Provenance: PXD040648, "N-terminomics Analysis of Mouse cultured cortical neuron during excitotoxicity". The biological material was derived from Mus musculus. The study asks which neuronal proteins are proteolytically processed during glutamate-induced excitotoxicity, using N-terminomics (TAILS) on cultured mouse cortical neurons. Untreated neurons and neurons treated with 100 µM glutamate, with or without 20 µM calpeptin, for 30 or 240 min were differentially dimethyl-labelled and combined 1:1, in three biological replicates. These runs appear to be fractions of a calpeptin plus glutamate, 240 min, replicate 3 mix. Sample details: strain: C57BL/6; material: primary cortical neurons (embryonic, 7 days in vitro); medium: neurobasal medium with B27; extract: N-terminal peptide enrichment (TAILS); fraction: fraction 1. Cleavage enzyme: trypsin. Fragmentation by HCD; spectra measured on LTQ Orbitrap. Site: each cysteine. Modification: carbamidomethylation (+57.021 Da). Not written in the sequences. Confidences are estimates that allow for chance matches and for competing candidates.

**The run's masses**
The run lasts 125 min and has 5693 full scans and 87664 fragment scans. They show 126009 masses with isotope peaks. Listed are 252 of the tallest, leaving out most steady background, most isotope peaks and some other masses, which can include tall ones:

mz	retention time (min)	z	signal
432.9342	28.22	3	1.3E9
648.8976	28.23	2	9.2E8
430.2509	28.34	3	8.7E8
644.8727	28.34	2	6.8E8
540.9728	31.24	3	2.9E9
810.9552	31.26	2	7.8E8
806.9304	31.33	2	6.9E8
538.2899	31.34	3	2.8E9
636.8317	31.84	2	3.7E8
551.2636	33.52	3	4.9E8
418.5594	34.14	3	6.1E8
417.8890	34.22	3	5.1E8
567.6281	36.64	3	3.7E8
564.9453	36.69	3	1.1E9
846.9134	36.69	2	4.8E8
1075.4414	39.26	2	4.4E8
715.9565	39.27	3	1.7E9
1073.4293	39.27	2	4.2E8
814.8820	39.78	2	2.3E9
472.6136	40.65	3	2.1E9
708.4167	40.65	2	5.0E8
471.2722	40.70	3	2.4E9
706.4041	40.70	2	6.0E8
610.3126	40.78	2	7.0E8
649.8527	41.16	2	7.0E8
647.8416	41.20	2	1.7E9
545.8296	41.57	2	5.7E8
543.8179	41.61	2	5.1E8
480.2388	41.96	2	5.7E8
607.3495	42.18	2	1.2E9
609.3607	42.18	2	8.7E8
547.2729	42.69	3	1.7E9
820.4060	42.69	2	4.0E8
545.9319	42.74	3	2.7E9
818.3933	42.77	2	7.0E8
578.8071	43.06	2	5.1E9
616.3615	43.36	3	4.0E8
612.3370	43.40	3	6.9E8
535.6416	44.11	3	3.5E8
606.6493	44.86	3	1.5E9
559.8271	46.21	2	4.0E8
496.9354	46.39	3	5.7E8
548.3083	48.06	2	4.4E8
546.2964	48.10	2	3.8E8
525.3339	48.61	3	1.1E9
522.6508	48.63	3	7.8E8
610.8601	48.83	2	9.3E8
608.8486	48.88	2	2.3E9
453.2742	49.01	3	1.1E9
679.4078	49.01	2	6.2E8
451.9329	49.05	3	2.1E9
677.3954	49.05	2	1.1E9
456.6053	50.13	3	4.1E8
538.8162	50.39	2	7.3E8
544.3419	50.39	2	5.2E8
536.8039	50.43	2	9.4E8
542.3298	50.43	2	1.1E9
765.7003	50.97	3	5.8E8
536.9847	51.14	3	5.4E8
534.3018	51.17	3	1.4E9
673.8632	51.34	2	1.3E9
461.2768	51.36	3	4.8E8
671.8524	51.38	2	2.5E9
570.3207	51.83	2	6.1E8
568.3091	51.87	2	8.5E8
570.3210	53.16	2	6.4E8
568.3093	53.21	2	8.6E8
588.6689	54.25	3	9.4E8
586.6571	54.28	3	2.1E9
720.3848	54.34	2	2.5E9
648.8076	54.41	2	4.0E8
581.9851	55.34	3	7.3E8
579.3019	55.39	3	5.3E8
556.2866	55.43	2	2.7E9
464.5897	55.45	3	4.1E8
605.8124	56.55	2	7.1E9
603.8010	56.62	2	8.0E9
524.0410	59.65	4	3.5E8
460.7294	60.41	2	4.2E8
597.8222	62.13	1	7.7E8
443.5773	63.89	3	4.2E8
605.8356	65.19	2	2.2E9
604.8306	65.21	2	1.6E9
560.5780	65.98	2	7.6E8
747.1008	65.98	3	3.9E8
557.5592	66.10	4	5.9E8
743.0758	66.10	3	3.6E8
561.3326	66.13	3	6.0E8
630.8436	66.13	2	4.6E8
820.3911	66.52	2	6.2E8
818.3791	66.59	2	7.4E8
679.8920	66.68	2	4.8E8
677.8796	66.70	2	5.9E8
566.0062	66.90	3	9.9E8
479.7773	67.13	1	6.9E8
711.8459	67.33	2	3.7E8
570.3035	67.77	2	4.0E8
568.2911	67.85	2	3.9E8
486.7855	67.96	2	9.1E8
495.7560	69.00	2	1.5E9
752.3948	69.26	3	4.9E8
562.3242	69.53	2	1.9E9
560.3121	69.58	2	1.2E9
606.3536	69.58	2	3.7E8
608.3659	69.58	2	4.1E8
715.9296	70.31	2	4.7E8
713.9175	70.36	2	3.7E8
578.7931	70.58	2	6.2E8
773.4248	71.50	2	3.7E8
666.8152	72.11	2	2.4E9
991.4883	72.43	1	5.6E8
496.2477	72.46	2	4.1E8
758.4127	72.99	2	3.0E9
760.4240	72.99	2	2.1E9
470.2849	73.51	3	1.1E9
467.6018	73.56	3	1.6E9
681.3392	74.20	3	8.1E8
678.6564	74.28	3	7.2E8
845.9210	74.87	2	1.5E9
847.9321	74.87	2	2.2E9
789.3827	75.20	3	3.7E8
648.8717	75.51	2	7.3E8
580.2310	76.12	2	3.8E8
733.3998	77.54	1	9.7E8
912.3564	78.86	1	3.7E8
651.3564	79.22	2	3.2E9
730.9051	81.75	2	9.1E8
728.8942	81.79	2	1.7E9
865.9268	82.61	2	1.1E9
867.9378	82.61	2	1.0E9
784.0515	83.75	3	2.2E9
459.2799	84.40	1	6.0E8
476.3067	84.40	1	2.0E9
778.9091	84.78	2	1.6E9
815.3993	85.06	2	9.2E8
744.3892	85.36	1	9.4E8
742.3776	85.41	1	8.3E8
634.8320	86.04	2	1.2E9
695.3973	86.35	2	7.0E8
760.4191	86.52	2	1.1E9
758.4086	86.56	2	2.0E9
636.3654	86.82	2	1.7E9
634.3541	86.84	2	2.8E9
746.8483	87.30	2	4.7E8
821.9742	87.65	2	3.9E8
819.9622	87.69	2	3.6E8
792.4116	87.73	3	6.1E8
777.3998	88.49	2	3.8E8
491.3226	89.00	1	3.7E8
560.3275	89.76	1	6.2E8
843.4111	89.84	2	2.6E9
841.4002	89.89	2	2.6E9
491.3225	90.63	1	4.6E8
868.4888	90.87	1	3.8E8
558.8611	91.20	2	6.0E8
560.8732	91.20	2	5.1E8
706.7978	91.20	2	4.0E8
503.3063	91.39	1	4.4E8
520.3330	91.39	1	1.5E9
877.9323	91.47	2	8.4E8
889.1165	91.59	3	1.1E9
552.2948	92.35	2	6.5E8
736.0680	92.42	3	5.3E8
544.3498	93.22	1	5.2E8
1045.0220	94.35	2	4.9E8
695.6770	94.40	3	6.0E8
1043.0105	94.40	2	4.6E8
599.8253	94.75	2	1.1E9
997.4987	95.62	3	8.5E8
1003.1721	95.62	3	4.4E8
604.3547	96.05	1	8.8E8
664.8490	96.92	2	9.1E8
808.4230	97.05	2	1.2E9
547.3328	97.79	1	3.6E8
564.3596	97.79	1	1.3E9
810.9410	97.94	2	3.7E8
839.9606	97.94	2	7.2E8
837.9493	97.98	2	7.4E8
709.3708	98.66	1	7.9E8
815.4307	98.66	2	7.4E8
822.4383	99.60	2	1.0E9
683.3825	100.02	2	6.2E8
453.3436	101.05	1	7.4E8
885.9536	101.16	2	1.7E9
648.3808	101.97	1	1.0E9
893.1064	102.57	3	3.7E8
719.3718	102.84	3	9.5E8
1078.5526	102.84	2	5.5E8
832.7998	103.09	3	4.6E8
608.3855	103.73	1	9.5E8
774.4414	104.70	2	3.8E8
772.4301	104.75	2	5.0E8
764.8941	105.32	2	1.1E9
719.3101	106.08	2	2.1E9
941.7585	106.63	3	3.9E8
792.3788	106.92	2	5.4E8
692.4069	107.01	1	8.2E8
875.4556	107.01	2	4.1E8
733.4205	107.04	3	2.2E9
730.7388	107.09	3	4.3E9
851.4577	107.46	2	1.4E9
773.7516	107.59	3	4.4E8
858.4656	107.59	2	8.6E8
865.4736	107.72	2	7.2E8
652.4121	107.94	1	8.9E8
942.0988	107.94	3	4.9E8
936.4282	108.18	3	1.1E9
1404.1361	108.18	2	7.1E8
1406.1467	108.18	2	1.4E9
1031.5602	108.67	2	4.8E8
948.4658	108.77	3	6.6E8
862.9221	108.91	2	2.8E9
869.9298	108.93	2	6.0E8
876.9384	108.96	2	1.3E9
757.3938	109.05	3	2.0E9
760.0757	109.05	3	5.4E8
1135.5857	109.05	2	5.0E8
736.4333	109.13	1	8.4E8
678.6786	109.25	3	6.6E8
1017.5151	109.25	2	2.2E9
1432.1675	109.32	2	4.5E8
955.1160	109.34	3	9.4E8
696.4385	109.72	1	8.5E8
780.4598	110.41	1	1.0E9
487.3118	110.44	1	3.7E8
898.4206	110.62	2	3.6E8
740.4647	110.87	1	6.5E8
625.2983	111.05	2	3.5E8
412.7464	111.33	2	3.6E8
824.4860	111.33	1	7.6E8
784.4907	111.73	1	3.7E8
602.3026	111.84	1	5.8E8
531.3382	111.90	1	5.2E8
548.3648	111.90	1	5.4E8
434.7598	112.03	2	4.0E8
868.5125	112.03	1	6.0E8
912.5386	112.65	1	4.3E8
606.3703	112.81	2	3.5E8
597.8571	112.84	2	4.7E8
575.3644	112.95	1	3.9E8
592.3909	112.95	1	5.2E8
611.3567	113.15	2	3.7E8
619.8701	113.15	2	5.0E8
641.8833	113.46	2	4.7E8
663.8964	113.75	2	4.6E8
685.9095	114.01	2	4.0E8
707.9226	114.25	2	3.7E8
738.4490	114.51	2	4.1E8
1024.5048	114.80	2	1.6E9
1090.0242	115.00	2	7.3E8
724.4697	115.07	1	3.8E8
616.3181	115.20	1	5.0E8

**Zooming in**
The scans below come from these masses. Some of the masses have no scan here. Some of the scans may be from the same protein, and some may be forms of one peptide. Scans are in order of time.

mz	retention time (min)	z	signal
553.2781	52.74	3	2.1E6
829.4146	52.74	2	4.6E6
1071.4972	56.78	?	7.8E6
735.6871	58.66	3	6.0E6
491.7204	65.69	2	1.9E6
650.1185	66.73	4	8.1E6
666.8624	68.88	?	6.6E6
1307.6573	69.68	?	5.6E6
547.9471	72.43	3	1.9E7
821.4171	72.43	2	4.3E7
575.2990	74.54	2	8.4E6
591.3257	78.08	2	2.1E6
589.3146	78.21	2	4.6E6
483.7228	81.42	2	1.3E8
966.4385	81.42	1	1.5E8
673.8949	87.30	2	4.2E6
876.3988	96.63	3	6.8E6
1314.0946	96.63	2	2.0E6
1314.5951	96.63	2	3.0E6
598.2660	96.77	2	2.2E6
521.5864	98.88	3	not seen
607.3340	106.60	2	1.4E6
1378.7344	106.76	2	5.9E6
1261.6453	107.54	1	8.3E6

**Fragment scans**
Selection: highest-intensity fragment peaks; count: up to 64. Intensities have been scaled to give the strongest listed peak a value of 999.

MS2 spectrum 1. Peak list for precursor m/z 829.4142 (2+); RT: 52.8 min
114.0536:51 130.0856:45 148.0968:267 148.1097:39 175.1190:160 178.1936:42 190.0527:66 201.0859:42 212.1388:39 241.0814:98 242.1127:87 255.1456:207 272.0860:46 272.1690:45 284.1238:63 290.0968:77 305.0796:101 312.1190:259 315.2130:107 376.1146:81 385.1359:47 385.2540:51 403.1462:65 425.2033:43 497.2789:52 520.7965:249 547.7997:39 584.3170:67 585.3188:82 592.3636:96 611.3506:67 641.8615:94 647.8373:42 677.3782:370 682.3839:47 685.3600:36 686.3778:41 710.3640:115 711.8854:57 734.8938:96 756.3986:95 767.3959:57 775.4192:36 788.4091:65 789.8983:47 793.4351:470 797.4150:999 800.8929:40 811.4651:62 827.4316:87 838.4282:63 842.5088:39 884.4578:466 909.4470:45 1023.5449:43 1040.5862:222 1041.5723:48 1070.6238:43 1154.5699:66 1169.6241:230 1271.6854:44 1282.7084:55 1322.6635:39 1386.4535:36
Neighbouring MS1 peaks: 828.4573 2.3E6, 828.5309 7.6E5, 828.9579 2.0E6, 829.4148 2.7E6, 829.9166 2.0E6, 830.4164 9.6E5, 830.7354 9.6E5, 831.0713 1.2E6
Possible peptides:
1. (ac)-M(ox)DALEKGAVTSGPAPR, probability 0.98
Source protein: N-acylneuraminate cytidylyltransferase (Cmas, Q99KK2)
Matched peaks: 175.1190 [y1 +R]; 272.1690 [y2 +P]; 497.2789 [y5 +GPA]; 584.3170 [y6 +S]; 685.3600 [y7 +T]; 1040.5862 [y11]; 520.7965 [y11++]; 1169.6241 [y12 +E]; 585.3188 [y12++]; 1282.7084 [y13 +L]; 641.8615 [y13++]; 677.3782 [y14++ +A]; 734.8938 [y15++ +D]; 190.0527 [b1 +(ac)-M(ox)]; 305.0796 [b2 +D]; 376.1146 [b3 +A]; 255.1456 [y2-NH3]; 767.3959 [y8-NH3]; 838.4282 [y9-NH3]; 1023.5449 [y11-NH3]; 241.0814 [b2-CH4SO]; 312.1190 [b3-CH4SO]; 425.2033 [b4-CH4SO]; 1154.5699 [b12-CH4SO]; 1322.6635 [b14-CH4SO]; 797.4150 [prec-CH4SO++]; 242.1127 [internal SGP]

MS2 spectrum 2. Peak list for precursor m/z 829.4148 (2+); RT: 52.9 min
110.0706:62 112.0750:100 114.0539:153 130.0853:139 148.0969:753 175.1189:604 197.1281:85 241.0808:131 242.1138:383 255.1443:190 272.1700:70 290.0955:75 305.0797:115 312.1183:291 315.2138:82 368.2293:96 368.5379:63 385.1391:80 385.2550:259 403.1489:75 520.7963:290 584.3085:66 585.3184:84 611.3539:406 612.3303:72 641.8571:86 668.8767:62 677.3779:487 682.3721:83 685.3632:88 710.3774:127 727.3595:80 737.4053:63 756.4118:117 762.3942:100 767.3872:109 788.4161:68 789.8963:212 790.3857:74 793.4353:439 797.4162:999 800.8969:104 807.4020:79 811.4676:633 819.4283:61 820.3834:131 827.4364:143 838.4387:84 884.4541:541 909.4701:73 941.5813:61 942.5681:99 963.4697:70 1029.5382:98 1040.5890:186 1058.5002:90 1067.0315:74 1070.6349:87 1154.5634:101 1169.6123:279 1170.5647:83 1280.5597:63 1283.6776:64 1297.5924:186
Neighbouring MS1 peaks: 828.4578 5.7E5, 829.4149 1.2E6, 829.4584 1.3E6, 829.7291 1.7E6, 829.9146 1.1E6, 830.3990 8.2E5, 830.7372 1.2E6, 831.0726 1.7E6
Same precursor as scan 1 and at about the same time. The peaks in common include that scan's y6, y7, y11, y11++, y12, y12++, y13++ and y14++.
Possible peptides:
1. (ac)-M(ox)DALEKGAVTSGPAPR, probability 0.99
Source protein: N-acylneuraminate cytidylyltransferase (Cmas, Q99KK2)
Matched peaks: 175.1189 [y1 +R]; 272.1700 [y2 +P]; 584.3085 [y6]; 685.3632 [y7 +T]; 1040.5890 [y11]; 520.7963 [y11++]; 1169.6123 [y12 +E]; 585.3184 [y12++]; 641.8571 [y13++ +L]; 677.3779 [y14++ +A]; 305.0797 [b2 +(ac)-M(ox)D]; 255.1443 [y2-NH3]; 838.4387 [y9-NH3]; 241.0808 [b2-CH4SO]; 312.1183 [b3-CH4SO]; 909.4701 [b9-CH4SO]; 1154.5634 [b12-CH4SO]; 1297.5924 [b13-H2O]; 797.4162 [prec-CH4SO++]; 242.1138 [internal SGP]

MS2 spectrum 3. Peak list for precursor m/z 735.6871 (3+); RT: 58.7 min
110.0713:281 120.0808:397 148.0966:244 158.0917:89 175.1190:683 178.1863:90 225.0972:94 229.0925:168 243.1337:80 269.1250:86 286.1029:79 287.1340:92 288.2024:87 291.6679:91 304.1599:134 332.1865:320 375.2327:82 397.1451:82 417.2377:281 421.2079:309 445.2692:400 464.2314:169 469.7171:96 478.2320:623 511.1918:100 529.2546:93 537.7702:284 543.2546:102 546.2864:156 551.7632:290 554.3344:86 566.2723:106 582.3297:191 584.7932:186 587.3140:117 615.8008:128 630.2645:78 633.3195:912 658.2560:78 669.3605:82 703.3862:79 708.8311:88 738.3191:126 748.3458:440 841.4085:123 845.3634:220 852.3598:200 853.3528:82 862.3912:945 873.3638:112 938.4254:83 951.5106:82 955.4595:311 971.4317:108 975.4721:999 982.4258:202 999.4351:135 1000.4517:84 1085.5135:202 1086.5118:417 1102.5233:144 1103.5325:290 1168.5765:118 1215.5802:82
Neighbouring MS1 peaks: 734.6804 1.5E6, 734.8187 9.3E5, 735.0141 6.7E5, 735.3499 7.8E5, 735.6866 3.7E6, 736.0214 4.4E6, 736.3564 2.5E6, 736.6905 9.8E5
Possible peptides:
1. (me2+4)-ANNLHSGDNFQLNDSEIER, probability 0.90
Source protein: Oxysterol-binding protein-related protein 8 (Osbpl8, B9EJ86)
Matched peaks: 175.1190 [y1 +R]; 304.1599 [y2 +E]; 546.2864 [y4 +EI]; 633.3195 [y5 +S]; 748.3458 [y6 +D]; 862.3912 [y7 +N]; 975.4721 [y8 +L]; 1103.5325 [y9 +Q]; 332.1865 [b3 +(me2+4)-ANN]; 445.2692 [b4 +L]; 582.3297 [b5 +H]; 291.6679 [b5++]; 669.3605 [b6 +S]; 841.4085 [b8 +GD]; 421.2079 [b8++]; 955.4595 [b9 +N]; 478.2320 [b9++]; 1102.5233 [b10 +F]; 551.7632 [b10++]; 158.0917 [y1-NH3]; 287.1340 [y2-NH3]; 529.2546 [y4-NH3]; 845.3634 [y7-NH3]; 1086.5118 [y9-NH3]; 938.4254 [b9-NH3]; 469.7171 [b9-NH3++]; 543.2546 [b10-NH3++]; 554.3344 [a5]; 225.0972 [internal HS]; 229.0925 [internal NN]; 243.1337 [internal EI]; 397.1451 [internal HSGD]; 110.0713 [imm H]; 120.0808 [imm F]

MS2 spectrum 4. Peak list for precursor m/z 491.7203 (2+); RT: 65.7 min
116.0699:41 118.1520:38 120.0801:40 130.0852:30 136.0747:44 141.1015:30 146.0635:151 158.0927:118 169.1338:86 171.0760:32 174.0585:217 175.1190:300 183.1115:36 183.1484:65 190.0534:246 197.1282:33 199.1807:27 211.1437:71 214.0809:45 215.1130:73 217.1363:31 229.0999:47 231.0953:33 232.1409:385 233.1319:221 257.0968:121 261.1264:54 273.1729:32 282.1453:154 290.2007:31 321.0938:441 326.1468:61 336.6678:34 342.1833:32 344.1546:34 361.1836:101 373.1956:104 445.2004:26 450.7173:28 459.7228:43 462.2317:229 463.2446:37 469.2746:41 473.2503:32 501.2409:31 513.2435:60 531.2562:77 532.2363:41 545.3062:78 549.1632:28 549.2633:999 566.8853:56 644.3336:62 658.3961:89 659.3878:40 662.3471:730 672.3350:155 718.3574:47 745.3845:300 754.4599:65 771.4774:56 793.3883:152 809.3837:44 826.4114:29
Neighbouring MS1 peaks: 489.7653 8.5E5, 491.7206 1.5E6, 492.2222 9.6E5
Possible peptides:
1. (ac)-M(ox)MLSTEGR, probability 0.65
2. (ac)-MM(ox)LSTEGR, probability 0.30
Source protein: Heterogeneous nuclear ribonucleoprotein H2 (Hnrnph2, P70333)
Matched peaks (top candidate): 175.1190 [y1 +R]; 232.1409 [y2 +G]; 361.1836 [y3 +E]; 462.2317 [y4 +T]; 549.2633 [y5 +S]; 662.3471 [y6 +L]; 793.3883 [y7 +M]; 190.0534 [b1 +(ac)-M(ox)]; 321.0938 [b2 +M]; 158.0927 [y1-NH3]; 215.1130 [y2-NH3]; 344.1546 [y3-NH3]; 445.2004 [y4-NH3]; 531.2562 [y5-H2O]; 532.2363 [y5-NH3]; 644.3336 [y6-H2O]; 257.0968 [b2-CH4SO]; 459.7228 [prec-CH4SO++]

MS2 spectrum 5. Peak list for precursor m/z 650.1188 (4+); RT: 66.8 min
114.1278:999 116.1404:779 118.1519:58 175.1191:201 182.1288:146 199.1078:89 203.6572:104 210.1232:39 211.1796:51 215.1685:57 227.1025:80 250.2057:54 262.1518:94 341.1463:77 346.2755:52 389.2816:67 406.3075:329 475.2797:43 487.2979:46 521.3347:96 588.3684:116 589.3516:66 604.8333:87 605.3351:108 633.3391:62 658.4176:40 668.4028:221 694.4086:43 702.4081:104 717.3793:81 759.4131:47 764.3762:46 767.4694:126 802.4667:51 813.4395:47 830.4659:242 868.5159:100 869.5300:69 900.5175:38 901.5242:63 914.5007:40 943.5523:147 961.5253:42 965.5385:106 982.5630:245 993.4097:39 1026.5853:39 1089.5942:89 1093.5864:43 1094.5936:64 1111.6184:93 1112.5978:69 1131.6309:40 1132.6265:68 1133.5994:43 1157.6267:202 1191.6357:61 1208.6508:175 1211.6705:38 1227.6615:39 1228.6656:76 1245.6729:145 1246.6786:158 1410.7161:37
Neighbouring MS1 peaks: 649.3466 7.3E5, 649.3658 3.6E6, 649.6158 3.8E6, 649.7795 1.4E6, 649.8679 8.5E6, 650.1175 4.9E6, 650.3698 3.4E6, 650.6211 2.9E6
Possible peptides:
1. (me2+4)-LIGDAAK(me2+4)NQVAMNPQNTVFDAK(me2+4)R, probability 0.40
Source protein: Heat shock 70 kDa protein 1-like (Hspa1l, P16627), if the peptide is right
Matched peaks: 175.1191 [y1 +R]; 406.3075 [y3 +AK(me2+4)]; 203.6572 [y3++]; 521.3347 [y4 +D]; 668.4028 [y5 +F]; 767.4694 [y6 +V]; 868.5159 [y7 +T]; 982.5630 [y8 +N]; 965.5385 [b18++]; 389.2816 [y3-NH3]; 1093.5864 [y9-NH3]; 118.1519 [a1]

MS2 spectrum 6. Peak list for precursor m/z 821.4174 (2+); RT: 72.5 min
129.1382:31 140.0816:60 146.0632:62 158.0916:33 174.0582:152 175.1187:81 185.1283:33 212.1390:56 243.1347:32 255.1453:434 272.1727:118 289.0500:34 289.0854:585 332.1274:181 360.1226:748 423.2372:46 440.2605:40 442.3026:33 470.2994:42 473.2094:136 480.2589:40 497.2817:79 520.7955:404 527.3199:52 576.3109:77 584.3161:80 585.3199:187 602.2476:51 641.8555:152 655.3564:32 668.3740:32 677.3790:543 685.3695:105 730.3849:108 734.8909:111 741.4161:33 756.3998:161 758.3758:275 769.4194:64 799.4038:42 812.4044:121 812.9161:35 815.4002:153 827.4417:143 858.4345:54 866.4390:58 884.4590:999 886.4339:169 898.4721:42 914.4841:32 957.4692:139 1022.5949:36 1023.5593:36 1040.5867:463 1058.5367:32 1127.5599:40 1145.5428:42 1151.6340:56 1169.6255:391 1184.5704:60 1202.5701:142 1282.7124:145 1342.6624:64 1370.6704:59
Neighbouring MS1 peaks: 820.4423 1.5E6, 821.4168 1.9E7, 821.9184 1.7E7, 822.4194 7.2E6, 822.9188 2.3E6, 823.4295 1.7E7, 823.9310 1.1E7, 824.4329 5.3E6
Compared with scan 1, this peptide measures about 15.99 Da lighter. The peaks in common include that scan's y11, y11++, y12, y12++, y13, y13++, y14++ and y15++. Moved by the same mass: that scan's b1 to 174.0582, b2 to 289.0854, b3 to 360.1226.
Possible peptides:
1. (ac)-MDALEKGAVTSGPAPR, probability 0.70
2. (ac)-MDALEKGVATSGPAPR, probability 0.25
Source protein: N-acylneuraminate cytidylyltransferase (Cmas, Q99KK2), if the peptide is right
Matched peaks (top candidate): 175.1187 [y1 +R]; 272.1727 [y2 +P]; 440.2605 [y4 +PA]; 497.2817 [y5 +G]; 584.3161 [y6 +S]; 685.3695 [y7 +T]; 1040.5867 [y11]; 520.7955 [y11++]; 1169.6255 [y12 +E]; 585.3199 [y12++]; 1282.7124 [y13 +L]; 641.8555 [y13++]; 677.3790 [y14++ +A]; 734.8909 [y15++ +D]; 174.0582 [b1 +(ac)-M]; 289.0854 [b2 +D]; 360.1226 [b3 +A]; 473.2094 [b4 +L]; 602.2476 [b5 +E]; 957.4692 [b9]; 1145.5428 [b11 +TS]; 1202.5701 [b12 +G]; 1370.6704 [b14 +PA]; 158.0916 [y1-NH3]; 255.1453 [y2-NH3]; 423.2372 [y4-NH3]; 480.2589 [y5-NH3]; 1023.5593 [y11-NH3]; 576.3109 [y12-H2O++]; 668.3740 [y14-H2O++]; 1184.5704 [b12-H2O]; 146.0632 [a1]; 332.1274 [a3]; 1342.6624 [a14]; 812.4044 [prec-H2O++]; 185.1283 [internal AL]; 243.1347 [internal LE]

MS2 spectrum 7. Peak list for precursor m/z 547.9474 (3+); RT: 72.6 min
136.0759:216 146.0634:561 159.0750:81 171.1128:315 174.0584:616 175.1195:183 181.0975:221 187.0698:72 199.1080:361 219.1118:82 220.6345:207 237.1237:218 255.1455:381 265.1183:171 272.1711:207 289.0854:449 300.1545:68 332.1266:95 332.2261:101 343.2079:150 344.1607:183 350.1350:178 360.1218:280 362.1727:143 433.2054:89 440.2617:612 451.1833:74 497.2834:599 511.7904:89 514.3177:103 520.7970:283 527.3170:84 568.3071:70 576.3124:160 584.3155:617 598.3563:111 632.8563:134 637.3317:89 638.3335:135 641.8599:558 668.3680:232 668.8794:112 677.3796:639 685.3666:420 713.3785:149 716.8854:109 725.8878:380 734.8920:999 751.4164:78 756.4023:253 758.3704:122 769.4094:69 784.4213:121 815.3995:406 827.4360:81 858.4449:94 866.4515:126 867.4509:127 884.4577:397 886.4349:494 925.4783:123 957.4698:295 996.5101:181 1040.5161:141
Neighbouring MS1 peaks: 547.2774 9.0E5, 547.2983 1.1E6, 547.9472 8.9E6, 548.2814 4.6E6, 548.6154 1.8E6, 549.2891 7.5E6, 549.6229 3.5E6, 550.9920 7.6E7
Against scan 1, this peptide measures about 15.99 Da lighter. The peaks in common include scan 1's y2, y5, y6, y7, y11++, y13++, y14++ and y15++. Shifted by that mass: scan 1's b1 to 174.0584, b2 to 289.0854, b3 to 360.1218.
Possible peptides:
1. (ac)-MDALEKGAVTSGPAPR, probability 0.98
Source protein: N-acylneuraminate cytidylyltransferase (Cmas, Q99KK2)
Matched peaks: 175.1195 [y1 +R]; 272.1711 [y2 +P]; 343.2079 [y3 +A]; 440.2617 [y4 +P]; 220.6345 [y4++]; 497.2834 [y5 +G]; 584.3155 [y6 +S]; 685.3666 [y7 +T]; 520.7970 [y11++]; 641.8599 [y13++ +LE]; 677.3796 [y14++ +A]; 734.8920 [y15++ +D]; 174.0584 [b1 +(ac)-M]; 289.0854 [b2 +D]; 360.1218 [b3 +A]; 957.4698 [b9]; 255.1455 [y2-NH3]; 511.7904 [y11-H2O++]; 576.3124 [y12-H2O++]; 632.8563 [y13-H2O++]; 668.3680 [y14-H2O++]; 725.8878 [y15-H2O++]; 1040.5161 [b10-H2O]; 146.0634 [a1]; 332.1266 [a3]; 159.0750 [internal DA-CO]; 171.1128 [internal AV]; 187.0698 [internal DA]; 300.1545 [internal DAL]

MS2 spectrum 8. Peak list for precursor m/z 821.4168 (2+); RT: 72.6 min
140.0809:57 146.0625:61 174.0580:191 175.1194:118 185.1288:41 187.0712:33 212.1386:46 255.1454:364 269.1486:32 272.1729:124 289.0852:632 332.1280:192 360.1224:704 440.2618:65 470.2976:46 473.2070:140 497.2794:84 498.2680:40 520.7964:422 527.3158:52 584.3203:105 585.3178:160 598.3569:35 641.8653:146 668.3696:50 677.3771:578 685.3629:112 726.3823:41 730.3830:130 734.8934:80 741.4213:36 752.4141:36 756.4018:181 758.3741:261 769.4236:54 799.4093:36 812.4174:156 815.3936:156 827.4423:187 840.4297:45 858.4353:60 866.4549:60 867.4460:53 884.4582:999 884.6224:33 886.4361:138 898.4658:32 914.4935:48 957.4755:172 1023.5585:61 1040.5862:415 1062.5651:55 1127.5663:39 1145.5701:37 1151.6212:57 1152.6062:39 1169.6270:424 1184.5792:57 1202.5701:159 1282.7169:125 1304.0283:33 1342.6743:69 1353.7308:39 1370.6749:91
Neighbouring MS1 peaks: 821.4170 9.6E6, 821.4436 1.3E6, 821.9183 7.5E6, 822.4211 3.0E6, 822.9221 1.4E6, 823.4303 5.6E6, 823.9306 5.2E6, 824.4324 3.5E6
Same neutral mass as scan 7, at another charge and at about the same time. Recurring here: scan 7's y4, y5, y6, y7, y11++, y13++, y14++ and y15++.
Possible peptides:
1. (ac)-MDALEKGAVTSGPAPR, probability 0.80
2. (ac)-MDALEKGVATSGPAPR, probability 0.20
Source protein: N-acylneuraminate cytidylyltransferase (Cmas, Q99KK2), if the peptide is right
Matched peaks (top candidate): 175.1194 [y1 +R]; 272.1729 [y2 +P]; 440.2618 [y4 +PA]; 497.2794 [y5 +G]; 584.3203 [y6 +S]; 685.3629 [y7 +T]; 1040.5862 [y11]; 520.7964 [y11++]; 1169.6270 [y12 +E]; 585.3178 [y12++]; 1282.7169 [y13 +L]; 641.8653 [y13++]; 677.3771 [y14++ +A]; 734.8934 [y15++ +D]; 174.0580 [b1 +(ac)-M]; 289.0852 [b2 +D]; 360.1224 [b3 +A]; 473.2070 [b4 +L]; 957.4755 [b9]; 1202.5701 [b12 +TSG]; 1370.6749 [b14 +PA]; 255.1454 [y2-NH3]; 1023.5585 [y11-NH3]; 1151.6212 [y12-H2O]; 1152.6062 [y12-NH3]; 668.3696 [y14-H2O++]; 726.3823 [y15-NH3++]; 146.0625 [a1]; 332.1280 [a3]; 1342.6743 [a14]; 812.4174 [prec-H2O++]; 185.1288 [internal AL]; 187.0712 [internal DA]

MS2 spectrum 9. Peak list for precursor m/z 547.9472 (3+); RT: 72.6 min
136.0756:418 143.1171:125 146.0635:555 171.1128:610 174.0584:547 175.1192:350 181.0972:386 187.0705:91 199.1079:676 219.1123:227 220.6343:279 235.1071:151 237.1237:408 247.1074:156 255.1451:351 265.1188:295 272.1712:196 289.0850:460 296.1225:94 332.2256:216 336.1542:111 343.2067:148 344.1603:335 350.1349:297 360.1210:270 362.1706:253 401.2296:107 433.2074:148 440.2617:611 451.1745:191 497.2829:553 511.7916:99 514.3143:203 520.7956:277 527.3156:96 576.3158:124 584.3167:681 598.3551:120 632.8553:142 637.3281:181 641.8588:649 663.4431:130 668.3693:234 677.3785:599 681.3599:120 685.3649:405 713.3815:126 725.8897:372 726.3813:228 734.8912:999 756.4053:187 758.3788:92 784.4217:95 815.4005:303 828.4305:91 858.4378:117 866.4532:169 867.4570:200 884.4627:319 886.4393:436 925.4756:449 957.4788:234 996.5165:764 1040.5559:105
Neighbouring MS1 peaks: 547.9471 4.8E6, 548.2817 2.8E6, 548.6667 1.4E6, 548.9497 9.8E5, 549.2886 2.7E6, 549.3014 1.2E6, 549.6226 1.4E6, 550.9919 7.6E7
The same precursor as scan 7 and at about the same time. Recurring here: that scan's y4++, y5, y6, y7, y11++, y13++, y14++ and y15++.
Possible peptides:
1. (ac)-MDALEKGAVTSGPAPR, probability 0.99
Source protein: N-acylneuraminate cytidylyltransferase (Cmas, Q99KK2)
Matched peaks: 175.1192 [y1 +R]; 272.1712 [y2 +P]; 343.2067 [y3 +A]; 440.2617 [y4 +P]; 220.6343 [y4++]; 497.2829 [y5 +G]; 584.3167 [y6 +S]; 685.3649 [y7 +T]; 520.7956 [y11++]; 641.8588 [y13++ +LE]; 677.3785 [y14++ +A]; 734.8912 [y15++ +D]; 174.0584 [b1 +(ac)-M]; 289.0850 [b2 +D]; 360.1210 [b3 +A]; 957.4788 [b9]; 255.1451 [y2-NH3]; 511.7916 [y11-H2O++]; 576.3158 [y12-H2O++]; 632.8553 [y13-H2O++]; 668.3693 [y14-H2O++]; 725.8897 [y15-H2O++]; 726.3813 [y15-NH3++]; 146.0635 [a1]; 143.1171 [internal AV-CO]; 171.1128 [internal AV]; 187.0705 [internal DA]

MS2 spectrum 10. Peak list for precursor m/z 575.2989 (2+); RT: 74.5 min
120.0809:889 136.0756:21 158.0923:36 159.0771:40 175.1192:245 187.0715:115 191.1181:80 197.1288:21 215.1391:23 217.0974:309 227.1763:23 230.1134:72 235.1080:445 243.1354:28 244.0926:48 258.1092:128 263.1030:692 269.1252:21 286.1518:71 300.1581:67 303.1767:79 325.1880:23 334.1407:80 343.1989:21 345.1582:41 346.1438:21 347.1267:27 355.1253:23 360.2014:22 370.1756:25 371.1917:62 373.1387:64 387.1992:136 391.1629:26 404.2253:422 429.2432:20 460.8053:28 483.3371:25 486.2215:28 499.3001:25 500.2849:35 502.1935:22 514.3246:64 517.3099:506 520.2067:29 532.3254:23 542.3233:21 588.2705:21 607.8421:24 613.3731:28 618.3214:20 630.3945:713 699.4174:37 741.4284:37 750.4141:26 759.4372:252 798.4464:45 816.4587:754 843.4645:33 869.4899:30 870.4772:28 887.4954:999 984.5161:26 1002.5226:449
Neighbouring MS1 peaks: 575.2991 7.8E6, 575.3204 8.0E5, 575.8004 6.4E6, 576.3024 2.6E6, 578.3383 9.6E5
Possible peptides:
1. FDAGELITQR, probability 0.99
Source protein: Prohibitin 1 (Phb1, P67778)
Matched peaks: 175.1192 [y1 +R]; 303.1767 [y2 +Q]; 404.2253 [y3 +T]; 517.3099 [y4 +I]; 630.3945 [y5 +L]; 759.4372 [y6 +E]; 816.4587 [y7 +G]; 887.4954 [y8 +A]; 1002.5226 [y9 +D]; 263.1030 [b2 +FD]; 334.1407 [b3 +A]; 391.1629 [b4 +G]; 520.2067 [b5 +E]; 158.0923 [y1-NH3]; 286.1518 [y2-NH3]; 387.1992 [y3-NH3]; 499.3001 [y4-H2O]; 500.2849 [y4-NH3]; 613.3731 [y5-NH3]; 741.4284 [y6-H2O]; 798.4464 [y7-H2O]; 869.4899 [y8-H2O]; 870.4772 [y8-NH3]; 984.5161 [y9-H2O]; 502.1935 [b5-H2O]; 235.1080 [a2]; 159.0771 [internal DA-CO]; 187.0715 [internal DA]; 197.1288 [internal IT-H2O]; 215.1391 [internal IT]; 227.1763 [internal LI]; 230.1134 [internal TQ]; 243.1354 [internal EL]; 244.0926 [internal DAG]; 258.1092 [internal AGE]; 300.1581 [internal GEL]; 325.1880 [internal ITQ-H2O]; 343.1989 [internal ITQ]; 371.1917 [internal AGEL]; 373.1387 [internal DAGE]; 120.0809 [imm F]

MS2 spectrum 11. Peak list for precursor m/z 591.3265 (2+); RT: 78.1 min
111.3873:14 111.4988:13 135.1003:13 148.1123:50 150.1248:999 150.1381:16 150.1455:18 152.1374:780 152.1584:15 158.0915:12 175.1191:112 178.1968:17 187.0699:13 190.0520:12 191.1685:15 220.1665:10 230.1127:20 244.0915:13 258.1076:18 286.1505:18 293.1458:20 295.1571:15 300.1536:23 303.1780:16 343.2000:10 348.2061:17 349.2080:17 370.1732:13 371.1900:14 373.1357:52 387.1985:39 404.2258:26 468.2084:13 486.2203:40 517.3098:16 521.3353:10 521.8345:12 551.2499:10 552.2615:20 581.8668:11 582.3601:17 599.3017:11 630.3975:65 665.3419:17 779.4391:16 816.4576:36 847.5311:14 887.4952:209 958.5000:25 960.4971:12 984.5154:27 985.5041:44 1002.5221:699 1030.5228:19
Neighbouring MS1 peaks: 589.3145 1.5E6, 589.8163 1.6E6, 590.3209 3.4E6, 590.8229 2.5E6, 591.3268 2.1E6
Compared with scan 10, this peptide measures about 32.06 Da heavier. The peaks in common include scan 10's y1, y2, y3, y4, y5, y7, y8 and y9. Shifted by that mass: that scan's b2 to 295.1571, b5 to 552.2615.
Possible peptides:
1. (me2+4)-FDAGELITQR, probability 0.90
Source protein: Prohibitin 1 (Phb1, P67778)
Matched peaks: 175.1191 [y1 +R]; 303.1780 [y2 +Q]; 404.2258 [y3 +T]; 517.3098 [y4 +I]; 630.3975 [y5 +L]; 816.4576 [y7 +GE]; 887.4952 [y8 +A]; 1002.5221 [y9 +D]; 295.1571 [b2 +(me2+4)-FD]; 552.2615 [b5 +AGE]; 665.3419 [b6 +L]; 158.0915 [y1-NH3]; 286.1505 [y2-NH3]; 387.1985 [y3-NH3]; 984.5154 [y9-H2O]; 985.5041 [y9-NH3]; 152.1374 [a1]; 187.0699 [internal DA]; 230.1127 [internal TQ]; 244.0915 [internal DAG]; 258.1076 [internal AGE]; 300.1536 [internal GEL]; 343.2000 [internal ITQ]; 371.1900 [internal AGEL]; 373.1357 [internal DAGE]

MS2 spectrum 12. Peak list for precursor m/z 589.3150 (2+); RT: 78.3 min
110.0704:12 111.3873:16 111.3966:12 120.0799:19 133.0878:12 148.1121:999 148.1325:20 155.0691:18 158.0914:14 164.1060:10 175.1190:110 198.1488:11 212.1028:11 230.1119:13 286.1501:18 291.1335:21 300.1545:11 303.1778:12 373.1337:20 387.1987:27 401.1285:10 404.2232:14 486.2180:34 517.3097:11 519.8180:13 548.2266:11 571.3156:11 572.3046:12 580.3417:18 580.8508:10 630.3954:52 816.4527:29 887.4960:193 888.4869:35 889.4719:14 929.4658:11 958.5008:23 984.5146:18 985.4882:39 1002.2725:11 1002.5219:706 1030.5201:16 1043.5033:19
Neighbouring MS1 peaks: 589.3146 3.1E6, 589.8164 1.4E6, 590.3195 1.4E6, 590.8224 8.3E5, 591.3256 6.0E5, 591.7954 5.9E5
Relative to scan 10, the neutral mass is about 28.03 Da heavier. Shared peaks include that scan's y1, y2, y3, y4, y5, y7, y8 and y9. Moved by the same mass: scan 10's b2 to 291.1335.
Possible peptides:
1. (me2)-FDAGELITQR, probability 0.90
Source protein: Prohibitin 1 (Phb1, P67778)
Matched peaks: 175.1190 [y1 +R]; 303.1778 [y2 +Q]; 404.2232 [y3 +T]; 517.3097 [y4 +I]; 630.3954 [y5 +L]; 816.4527 [y7 +GE]; 887.4960 [y8 +A]; 1002.5219 [y9 +D]; 291.1335 [b2 +(me2)-FD]; 158.0914 [y1-NH3]; 286.1501 [y2-NH3]; 387.1987 [y3-NH3]; 984.5146 [y9-H2O]; 148.1121 [a1]; 212.1028 [internal TQ-H2O]; 230.1119 [internal TQ]; 300.1545 [internal GEL]; 373.1337 [internal DAGE]; 120.0799 [imm F]

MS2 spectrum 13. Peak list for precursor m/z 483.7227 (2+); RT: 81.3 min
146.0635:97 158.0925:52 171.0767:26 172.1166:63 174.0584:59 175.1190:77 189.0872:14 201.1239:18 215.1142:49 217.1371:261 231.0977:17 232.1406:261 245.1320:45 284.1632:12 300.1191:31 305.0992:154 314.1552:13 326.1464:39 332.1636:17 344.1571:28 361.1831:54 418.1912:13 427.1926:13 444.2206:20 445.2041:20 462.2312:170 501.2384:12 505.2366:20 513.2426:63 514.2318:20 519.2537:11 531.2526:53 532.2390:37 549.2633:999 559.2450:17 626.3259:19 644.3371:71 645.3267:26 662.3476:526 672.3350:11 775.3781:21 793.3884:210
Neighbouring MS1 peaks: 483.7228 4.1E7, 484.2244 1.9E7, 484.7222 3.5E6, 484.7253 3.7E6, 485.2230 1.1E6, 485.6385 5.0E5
Possible peptides:
1. (ac)-MMLSTEGR, probability 0.99
Source protein: Heterogeneous nuclear ribonucleoprotein H2 (Hnrnph2, P70333)
Matched peaks: 175.1190 [y1 +R]; 232.1406 [y2 +G]; 361.1831 [y3 +E]; 462.2312 [y4 +T]; 549.2633 [y5 +S]; 662.3476 [y6 +L]; 793.3884 [y7 +M]; 174.0584 [b1 +(ac)-M]; 305.0992 [b2 +M]; 158.0925 [y1-NH3]; 215.1142 [y2-NH3]; 344.1571 [y3-NH3]; 444.2206 [y4-H2O]; 445.2041 [y4-NH3]; 531.2526 [y5-H2O]; 532.2390 [y5-NH3]; 644.3371 [y6-H2O]; 645.3267 [y6-NH3]; 775.3781 [y7-H2O]; 146.0635 [a1]; 171.0767 [internal ST-H2O]; 189.0872 [internal ST]; 201.1239 [internal LS]; 217.1371 [internal ML-CO]; 231.0977 [internal TE]; 245.1320 [internal ML]; 314.1552 [internal MLS-H2O]; 332.1636 [internal MLS]

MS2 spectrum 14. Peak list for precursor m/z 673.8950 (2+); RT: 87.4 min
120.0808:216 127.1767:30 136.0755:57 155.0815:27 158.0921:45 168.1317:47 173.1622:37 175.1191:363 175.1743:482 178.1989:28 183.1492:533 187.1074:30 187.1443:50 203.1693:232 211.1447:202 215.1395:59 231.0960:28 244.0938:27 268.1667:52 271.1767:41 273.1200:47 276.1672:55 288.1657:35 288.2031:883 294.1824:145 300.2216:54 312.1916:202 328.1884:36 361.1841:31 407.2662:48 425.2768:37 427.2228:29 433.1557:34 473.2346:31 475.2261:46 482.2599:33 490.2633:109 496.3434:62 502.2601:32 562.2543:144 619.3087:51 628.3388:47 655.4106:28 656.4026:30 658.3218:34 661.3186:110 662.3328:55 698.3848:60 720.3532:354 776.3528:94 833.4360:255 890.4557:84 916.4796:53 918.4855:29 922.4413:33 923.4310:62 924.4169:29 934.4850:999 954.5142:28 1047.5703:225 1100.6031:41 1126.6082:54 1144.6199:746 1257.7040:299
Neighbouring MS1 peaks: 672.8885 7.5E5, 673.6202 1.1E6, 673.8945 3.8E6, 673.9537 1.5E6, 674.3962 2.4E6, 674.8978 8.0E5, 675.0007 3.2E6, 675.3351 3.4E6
Possible peptides:
1. (me2+4)-GLPITITESDIR, probability 0.90
Source protein: RNA-binding protein 5 (Rbm5, Q91YE7)
Matched peaks: 175.1191 [y1 +R]; 288.2031 [y2 +I]; 490.2633 [y4 +SD]; 619.3087 [y5 +E]; 720.3532 [y6 +T]; 833.4360 [y7 +I]; 934.4850 [y8 +T]; 1047.5703 [y9 +I]; 1144.6199 [y10 +P]; 1257.7040 [y11 +L]; 203.1693 [b2 +(me2+4)-GL]; 300.2216 [b3 +P]; 158.0921 [y1-NH3]; 271.1767 [y2-NH3]; 473.2346 [y4-NH3]; 916.4796 [y8-H2O]; 1126.6082 [y10-H2O]; 496.3434 [b5-H2O]; 175.1743 [a2]; 183.1492 [internal LP-CO]; 187.1443 [internal IT-CO]; 211.1447 [internal LP]; 215.1395 [internal IT]; 231.0960 [internal TE]; 294.1824 [internal PIT-H2O]; 312.1916 [internal PIT]; 425.2768 [internal LPIT]; 433.1557 [internal TESD]

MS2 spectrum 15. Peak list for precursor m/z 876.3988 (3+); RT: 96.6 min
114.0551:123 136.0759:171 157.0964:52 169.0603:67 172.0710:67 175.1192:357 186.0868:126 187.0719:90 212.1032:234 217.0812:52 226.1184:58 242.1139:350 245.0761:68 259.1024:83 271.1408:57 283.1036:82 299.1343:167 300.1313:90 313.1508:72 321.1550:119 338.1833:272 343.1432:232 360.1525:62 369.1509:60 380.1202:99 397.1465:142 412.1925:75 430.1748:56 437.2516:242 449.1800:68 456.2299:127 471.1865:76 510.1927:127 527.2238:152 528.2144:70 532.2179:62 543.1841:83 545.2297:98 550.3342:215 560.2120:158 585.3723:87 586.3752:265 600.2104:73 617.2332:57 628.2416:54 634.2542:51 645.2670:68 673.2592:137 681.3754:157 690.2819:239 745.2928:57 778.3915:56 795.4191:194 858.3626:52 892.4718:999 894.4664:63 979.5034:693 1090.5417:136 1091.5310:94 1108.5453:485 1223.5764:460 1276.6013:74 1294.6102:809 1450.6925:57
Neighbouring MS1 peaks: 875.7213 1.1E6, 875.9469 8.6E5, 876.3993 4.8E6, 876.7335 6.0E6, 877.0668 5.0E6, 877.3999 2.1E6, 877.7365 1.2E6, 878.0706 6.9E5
Possible peptides:
1. (ac)-AQGNNYGQTSNGVADESPNMLVYR, probability 0.99
Source protein: Regulator of G-protein signaling 7 (Rgs7, O54829)
Matched peaks: 175.1192 [y1 +R]; 338.1833 [y2 +Y]; 437.2516 [y3 +V]; 550.3342 [y4 +L]; 681.3754 [y5 +M]; 795.4191 [y6 +N]; 892.4718 [y7 +P]; 979.5034 [y8 +S]; 1108.5453 [y9 +E]; 1223.5764 [y10 +D]; 1294.6102 [y11 +A]; 1450.6925 [y13 +GV]; 114.0551 [b1 +(ac)-A]; 242.1139 [b2 +Q]; 299.1343 [b3 +G]; 527.2238 [b5 +NN]; 690.2819 [b6 +Y]; 321.1550 [y2-NH3]; 778.3915 [y6-NH3]; 1090.5417 [y9-H2O]; 1276.6013 [y11-H2O]; 510.1927 [b5-NH3]; 673.2592 [b6-NH3]; 271.1408 [a3]; 157.0964 [internal GV]; 172.0710 [internal GN]; 186.0868 [internal QG]; 187.0719 [internal AD]; 212.1032 [internal PN]; 217.0812 [internal ES]; 245.0761 [internal DE]; 259.1024 [internal SNG]; 300.1313 [internal QGN]; 343.1432 [internal PNM]; 360.1525 [internal TSNG]; 430.1748 [internal SPNM]; 449.1800 [internal GNNY]; 456.2299 [internal PNML]; 136.0759 [imm Y]

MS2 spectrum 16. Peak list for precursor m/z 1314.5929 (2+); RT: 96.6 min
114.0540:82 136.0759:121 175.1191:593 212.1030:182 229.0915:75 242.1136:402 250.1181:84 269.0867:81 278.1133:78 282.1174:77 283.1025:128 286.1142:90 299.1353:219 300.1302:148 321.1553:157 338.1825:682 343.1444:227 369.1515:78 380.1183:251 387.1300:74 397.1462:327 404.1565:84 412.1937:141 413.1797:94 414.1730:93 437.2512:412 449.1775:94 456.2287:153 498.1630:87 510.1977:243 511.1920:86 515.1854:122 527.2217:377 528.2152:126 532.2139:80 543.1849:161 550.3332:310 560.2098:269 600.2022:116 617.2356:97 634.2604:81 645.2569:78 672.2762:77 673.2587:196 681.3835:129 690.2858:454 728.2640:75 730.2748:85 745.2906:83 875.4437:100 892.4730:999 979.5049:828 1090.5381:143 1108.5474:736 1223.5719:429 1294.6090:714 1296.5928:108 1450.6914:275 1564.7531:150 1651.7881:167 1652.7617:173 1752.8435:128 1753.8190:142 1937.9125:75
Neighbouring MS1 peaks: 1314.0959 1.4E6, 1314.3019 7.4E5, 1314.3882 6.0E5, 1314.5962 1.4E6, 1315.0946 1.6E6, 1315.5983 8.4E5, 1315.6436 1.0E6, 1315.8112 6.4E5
Against scan 15, the neutral mass is about 1.00 Da heavier. Shared peaks include scan 15's y3, y4, y7, y8, y9, y10, y11 and y13. Shifted by that mass: scan 15's b3 to 300.1302, b5 to 528.2152.
Possible peptides:
1. (carb)-AQGNNYGQTSNGVADESPNMLVYR, probability 0.75
Source protein: Regulator of G-protein signaling 7 (Rgs7, O54829), if the peptide is right
Matched peaks: 175.1191 [y1 +R]; 338.1825 [y2 +Y]; 437.2512 [y3 +V]; 550.3332 [y4 +L]; 892.4730 [y7 +PNM]; 979.5049 [y8 +S]; 1108.5474 [y9 +E]; 1223.5719 [y10 +D]; 1294.6090 [y11 +A]; 1450.6914 [y13 +GV]; 1564.7531 [y14 +N]; 1651.7881 [y15 +S]; 1937.9125 [y18 +GQT]; 300.1302 [b3 +(carb)-AQG]; 414.1730 [b4 +N]; 528.2152 [b5 +N]; 321.1553 [y2-NH3]; 875.4437 [y7-NH3]; 1090.5381 [y9-H2O]; 282.1174 [b3-H2O]; 283.1025 [b3-NH3]; 397.1462 [b4-NH3]; 511.1920 [b5-NH3]; 212.1030 [internal PN]; 229.0915 [internal NN]; 250.1181 [internal NY-CO]; 278.1133 [internal NY]; 286.1142 [internal GNN]; 299.1353 [internal SPN]; 343.1444 [internal PNM]; 449.1775 [internal GNNY]; 456.2287 [internal PNML]; 136.0759 [imm Y]

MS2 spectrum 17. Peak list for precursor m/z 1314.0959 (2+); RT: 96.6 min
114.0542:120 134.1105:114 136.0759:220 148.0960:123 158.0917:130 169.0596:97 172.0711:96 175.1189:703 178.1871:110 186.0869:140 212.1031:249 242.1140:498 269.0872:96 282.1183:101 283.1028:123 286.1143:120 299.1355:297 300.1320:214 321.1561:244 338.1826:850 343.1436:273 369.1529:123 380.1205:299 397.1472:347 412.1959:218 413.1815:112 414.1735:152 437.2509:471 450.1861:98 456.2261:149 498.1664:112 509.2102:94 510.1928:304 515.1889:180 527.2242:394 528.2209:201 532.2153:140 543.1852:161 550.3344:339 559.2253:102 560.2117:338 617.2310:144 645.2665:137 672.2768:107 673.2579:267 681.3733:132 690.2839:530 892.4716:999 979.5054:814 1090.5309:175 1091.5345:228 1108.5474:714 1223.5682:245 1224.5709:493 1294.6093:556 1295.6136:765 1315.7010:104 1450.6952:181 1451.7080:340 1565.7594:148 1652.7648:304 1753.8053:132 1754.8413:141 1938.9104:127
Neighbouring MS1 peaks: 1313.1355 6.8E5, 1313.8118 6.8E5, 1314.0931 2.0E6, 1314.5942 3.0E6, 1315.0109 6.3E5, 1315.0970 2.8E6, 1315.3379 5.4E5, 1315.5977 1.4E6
Same neutral mass as scan 15, in a different charge state and at about the same time. The peaks in common include that scan's y4, y5, y7, y8, y9, y10, y11 and y13.
Possible peptides:
1. (ac)-AQGNNYGQTSNGVADESPNMLVYR, probability 0.99
Source protein: Regulator of G-protein signaling 7 (Rgs7, O54829)
Matched peaks: 175.1189 [y1 +R]; 338.1826 [y2 +Y]; 437.2509 [y3 +V]; 550.3344 [y4 +L]; 681.3733 [y5 +M]; 892.4716 [y7 +PN]; 979.5054 [y8 +S]; 1108.5474 [y9 +E]; 1223.5682 [y10 +D]; 1294.6093 [y11 +A]; 1450.6952 [y13 +GV]; 114.0542 [b1 +(ac)-A]; 242.1140 [b2 +Q]; 299.1355 [b3 +G]; 413.1815 [b4 +N]; 527.2242 [b5 +N]; 690.2839 [b6 +Y]; 158.0917 [y1-NH3]; 321.1561 [y2-NH3]; 1090.5309 [y9-H2O]; 509.2102 [b5-H2O]; 510.1928 [b5-NH3]; 672.2768 [b6-H2O]; 673.2579 [b6-NH3]; 172.0711 [internal GN]; 186.0869 [internal QG]; 212.1031 [internal PN]; 286.1143 [internal GNN]; 300.1320 [internal QGN]; 343.1436 [internal PNM]; 414.1735 [internal QGNN]; 456.2261 [internal PNML]; 136.0759 [imm Y]; 1091.5345 [y9-H2O isotope]; 1295.6136 [y11 isotope]

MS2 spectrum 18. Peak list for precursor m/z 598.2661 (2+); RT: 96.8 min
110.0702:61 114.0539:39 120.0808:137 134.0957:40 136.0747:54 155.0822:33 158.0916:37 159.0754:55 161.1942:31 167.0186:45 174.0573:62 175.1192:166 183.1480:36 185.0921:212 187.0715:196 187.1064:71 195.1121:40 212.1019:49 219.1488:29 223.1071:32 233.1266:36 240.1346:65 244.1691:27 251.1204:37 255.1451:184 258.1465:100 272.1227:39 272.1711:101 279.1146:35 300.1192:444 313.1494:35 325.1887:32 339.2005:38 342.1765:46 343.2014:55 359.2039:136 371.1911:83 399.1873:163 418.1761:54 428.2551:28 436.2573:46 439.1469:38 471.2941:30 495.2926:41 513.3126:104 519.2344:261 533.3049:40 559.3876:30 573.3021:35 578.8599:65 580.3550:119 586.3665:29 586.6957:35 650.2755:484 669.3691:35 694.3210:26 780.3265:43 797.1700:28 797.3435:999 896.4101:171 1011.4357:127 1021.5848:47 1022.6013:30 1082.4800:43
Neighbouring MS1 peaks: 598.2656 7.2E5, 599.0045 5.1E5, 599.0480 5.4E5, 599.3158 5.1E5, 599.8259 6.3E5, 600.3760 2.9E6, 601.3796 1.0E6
Possible peptides:
1. (ac)-AADVFMCSPR, probability 0.99
Source protein: MLX-interacting protein (Mlxip, Q2VPU4)
Matched peaks: 175.1192 [y1 +R]; 272.1711 [y2 +P]; 359.2039 [y3 +S]; 519.2344 [y4 +C]; 650.2755 [y5 +M]; 797.3435 [y6 +F]; 896.4101 [y7 +V]; 1011.4357 [y8 +D]; 1082.4800 [y9 +A]; 114.0539 [b1 +(ac)-A]; 185.0921 [b2 +A]; 300.1192 [b3 +D]; 399.1873 [b4 +V]; 158.0916 [y1-NH3]; 255.1451 [y2-NH3]; 342.1765 [y3-NH3]; 272.1227 [a3]; 371.1911 [a4]; 159.0754 [internal AD-CO]; 187.0715 [internal AD]; 251.1204 [internal FM-CO]; 279.1146 [internal FM]; 439.1469 [internal FMC]; 120.0808 [imm F]

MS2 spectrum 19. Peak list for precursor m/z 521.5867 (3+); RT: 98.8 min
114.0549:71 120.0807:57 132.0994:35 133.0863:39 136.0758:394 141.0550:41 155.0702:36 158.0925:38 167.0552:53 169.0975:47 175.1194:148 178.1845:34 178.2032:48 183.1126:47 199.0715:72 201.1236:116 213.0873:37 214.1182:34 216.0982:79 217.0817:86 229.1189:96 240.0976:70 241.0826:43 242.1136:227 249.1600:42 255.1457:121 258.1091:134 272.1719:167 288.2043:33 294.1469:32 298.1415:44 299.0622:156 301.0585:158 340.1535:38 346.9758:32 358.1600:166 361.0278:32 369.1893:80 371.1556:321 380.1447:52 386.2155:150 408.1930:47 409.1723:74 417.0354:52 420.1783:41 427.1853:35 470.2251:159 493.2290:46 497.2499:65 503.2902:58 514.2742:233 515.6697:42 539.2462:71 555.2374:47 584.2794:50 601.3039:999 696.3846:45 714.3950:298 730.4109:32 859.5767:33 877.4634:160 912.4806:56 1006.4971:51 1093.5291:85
Possible peptides:
1. (ac)-AQEVSEYLSQNPR, probability 0.99
Source protein: CDKN2A-interacting protein (Cdkn2aip, Q8BI72)
Matched peaks: 175.1194 [y1 +R]; 272.1719 [y2 +P]; 386.2155 [y3 +N]; 514.2742 [y4 +Q]; 601.3039 [y5 +S]; 714.3950 [y6 +L]; 1006.4971 [y8 +EY]; 1093.5291 [y9 +S]; 114.0549 [b1 +(ac)-A]; 242.1136 [b2 +Q]; 371.1556 [b3 +E]; 470.2251 [b4 +V]; 158.0925 [y1-NH3]; 255.1457 [y2-NH3]; 369.1893 [y3-NH3]; 497.2499 [y4-NH3]; 584.2794 [y5-NH3]; 696.3846 [y6-H2O]; 539.2462 [b5-H2O]; 214.1182 [a2]; 183.1126 [internal LS-H2O]; 199.0715 [internal SE-H2O]; 201.1236 [internal LS]; 216.0982 [internal SQ]; 217.0817 [internal SE]; 229.1189 [internal EV]; 240.0976 [internal QE-H2O]; 258.1091 [internal QE]; 380.1447 [internal SEY]; 493.2290 [internal SEYL]; 136.0758 [imm Y]

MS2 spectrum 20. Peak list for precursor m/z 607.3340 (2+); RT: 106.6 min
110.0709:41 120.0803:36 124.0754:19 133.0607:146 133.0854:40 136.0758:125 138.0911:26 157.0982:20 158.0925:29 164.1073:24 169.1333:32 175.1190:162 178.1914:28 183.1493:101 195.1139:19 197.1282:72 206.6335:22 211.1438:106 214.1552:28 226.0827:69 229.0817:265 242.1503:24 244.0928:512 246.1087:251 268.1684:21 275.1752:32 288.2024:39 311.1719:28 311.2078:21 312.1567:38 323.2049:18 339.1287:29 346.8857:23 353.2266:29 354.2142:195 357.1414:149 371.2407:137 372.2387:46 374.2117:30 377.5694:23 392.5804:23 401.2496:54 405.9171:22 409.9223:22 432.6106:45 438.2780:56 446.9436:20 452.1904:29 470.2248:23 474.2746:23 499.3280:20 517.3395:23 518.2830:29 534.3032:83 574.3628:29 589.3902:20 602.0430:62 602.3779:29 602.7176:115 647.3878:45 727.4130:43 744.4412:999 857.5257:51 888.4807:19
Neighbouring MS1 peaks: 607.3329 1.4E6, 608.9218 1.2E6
Possible peptides:
1. (ac)-ADQIPLYPVR, probability 0.99
Source protein: Probable phospholipid-transporting ATPase IIB (Atp9b, P98195)
Matched peaks: 175.1190 [y1 +R]; 371.2407 [y3 +PV]; 534.3032 [y4 +Y]; 647.3878 [y5 +L]; 744.4412 [y6 +P]; 857.5257 [y7 +I]; 229.0817 [b2 +(ac)-AD]; 357.1414 [b3 +Q]; 470.2248 [b4 +I]; 158.0925 [y1-NH3]; 354.2142 [y3-NH3]; 727.4130 [y6-NH3]; 339.1287 [b3-H2O]; 169.1333 [internal PV-CO]; 183.1493 [internal IP-CO]; 197.1282 [internal PV]; 211.1438 [internal IP]; 214.1552 [internal QI-CO]; 242.1503 [internal QI]; 244.0928 [internal DQ]; 136.0758 [imm Y]

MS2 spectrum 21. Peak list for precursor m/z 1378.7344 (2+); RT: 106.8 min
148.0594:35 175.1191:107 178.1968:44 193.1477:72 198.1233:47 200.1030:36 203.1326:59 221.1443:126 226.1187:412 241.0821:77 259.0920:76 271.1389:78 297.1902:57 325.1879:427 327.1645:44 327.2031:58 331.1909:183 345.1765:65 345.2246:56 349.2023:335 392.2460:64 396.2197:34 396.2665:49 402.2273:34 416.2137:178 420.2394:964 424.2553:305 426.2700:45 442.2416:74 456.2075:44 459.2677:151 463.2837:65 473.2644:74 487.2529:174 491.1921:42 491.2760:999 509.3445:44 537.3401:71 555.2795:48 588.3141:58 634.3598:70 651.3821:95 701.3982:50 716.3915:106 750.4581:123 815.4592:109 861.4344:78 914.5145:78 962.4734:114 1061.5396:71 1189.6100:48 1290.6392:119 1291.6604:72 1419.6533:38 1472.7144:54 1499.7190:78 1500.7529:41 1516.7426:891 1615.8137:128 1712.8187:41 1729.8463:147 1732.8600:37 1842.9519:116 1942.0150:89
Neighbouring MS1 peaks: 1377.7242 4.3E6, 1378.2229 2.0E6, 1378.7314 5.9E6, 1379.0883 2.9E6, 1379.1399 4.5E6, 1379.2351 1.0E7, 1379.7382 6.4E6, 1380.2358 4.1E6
Possible peptides:
1. (me2+4)-STQAAPQVVLNVPETQVTCLENGLR, probability 0.90
Source protein: Mitochondrial-processing peptidase subunit beta (Pmpcb, Q9CXT8)
Matched peaks: 175.1191 [y1 +R]; 345.2246 [y3 +GL]; 459.2677 [y4 +N]; 588.3141 [y5 +E]; 701.3982 [y6 +L]; 861.4344 [y7 +C]; 962.4734 [y8 +T]; 1061.5396 [y9 +V]; 1189.6100 [y10 +Q]; 1290.6392 [y11 +T]; 1516.7426 [y13 +PE]; 1615.8137 [y14 +V]; 1729.8463 [y15 +N]; 1842.9519 [y16 +L]; 1942.0150 [y17 +V]; 221.1443 [b2 +(me2+4)-ST]; 349.2023 [b3 +Q]; 420.2394 [b4 +A]; 491.2760 [b5 +A]; 716.3915 [b7 +PQ]; 815.4592 [b8 +V]; 914.5145 [b9 +V]; 442.2416 [y4-NH3]; 1499.7190 [y13-NH3]; 1712.8187 [y15-NH3]; 203.1326 [b2-H2O]; 331.1909 [b3-H2O]; 402.2273 [b4-H2O]; 473.2644 [b5-H2O]; 193.1477 [a2]; 392.2460 [a4]; 463.2837 [a5]; 198.1233 [internal PQ-CO]; 200.1030 [internal QA]; 226.1187 [internal PQ]; 271.1389 [internal QAA]; 325.1879 [internal PQV]; 327.2031 [internal QVV]; 424.2553 [internal PQVV]; 426.2700 [internal VVLN]; 456.2075 [internal PETQ]; 537.3401 [internal PQVVL]; 555.2795 [internal PETQV]; 651.3821 [internal PQVVLN]

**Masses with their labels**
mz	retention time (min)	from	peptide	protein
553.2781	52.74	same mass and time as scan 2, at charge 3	(ac)-M(ox)DALEKGAVTSGPAPR	Cmas
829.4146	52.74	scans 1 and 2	(ac)-M(ox)DALEKGAVTSGPAPR	Cmas
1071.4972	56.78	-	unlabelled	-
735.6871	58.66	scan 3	(me2+4)-ANNLHSGDNFQLNDSEIER	Osbpl8
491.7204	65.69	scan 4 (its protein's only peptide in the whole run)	(ac)-M(ox)MLSTEGR (site uncertain)	Hnrnph2 (rests on one peptide)
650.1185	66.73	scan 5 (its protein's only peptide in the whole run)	(me2+4)-LIGDAAK(me2+4)NQVAMNPQNTVFDAK(me2+4)R (only a guess)	Hspa1l, if the peptide is right (rests on one peptide)
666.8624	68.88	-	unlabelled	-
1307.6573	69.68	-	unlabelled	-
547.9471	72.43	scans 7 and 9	(ac)-MDALEKGAVTSGPAPR	Cmas
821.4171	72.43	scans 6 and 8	(ac)-MDALEKGAVTSGPAPR (uncertain)	Cmas, if the peptide is right
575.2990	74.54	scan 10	FDAGELITQR	Phb1
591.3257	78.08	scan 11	(me2+4)-FDAGELITQR	Phb1
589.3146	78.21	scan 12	(me2)-FDAGELITQR	Phb1
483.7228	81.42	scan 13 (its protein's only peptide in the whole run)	(ac)-MMLSTEGR	Hnrnph2 (rests on one peptide)
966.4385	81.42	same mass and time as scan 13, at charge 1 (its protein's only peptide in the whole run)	(ac)-MMLSTEGR	Hnrnph2 (rests on one peptide)
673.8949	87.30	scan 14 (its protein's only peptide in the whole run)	(me2+4)-GLPITITESDIR	Rbm5 (rests on one peptide)
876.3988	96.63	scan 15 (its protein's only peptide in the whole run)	(ac)-AQGNNYGQTSNGVADESPNMLVYR	Rgs7 (rests on one peptide)
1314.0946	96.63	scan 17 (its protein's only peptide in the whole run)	(ac)-AQGNNYGQTSNGVADESPNMLVYR	Rgs7 (rests on one peptide)
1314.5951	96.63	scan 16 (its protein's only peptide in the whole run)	(carb)-AQGNNYGQTSNGVADESPNMLVYR (uncertain)	Rgs7, if the peptide is right (rests on one peptide)
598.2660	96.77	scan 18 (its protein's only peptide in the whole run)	(ac)-AADVFMCSPR	Mlxip (rests on one peptide)
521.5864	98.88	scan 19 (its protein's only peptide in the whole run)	(ac)-AQEVSEYLSQNPR	Cdkn2aip (rests on one peptide)
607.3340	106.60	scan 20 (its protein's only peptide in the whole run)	(ac)-ADQIPLYPVR	Atp9b (rests on one peptide)
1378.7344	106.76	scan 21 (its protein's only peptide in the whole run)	(me2+4)-STQAAPQVVLNVPETQVTCLENGLR	Pmpcb (rests on one peptide)
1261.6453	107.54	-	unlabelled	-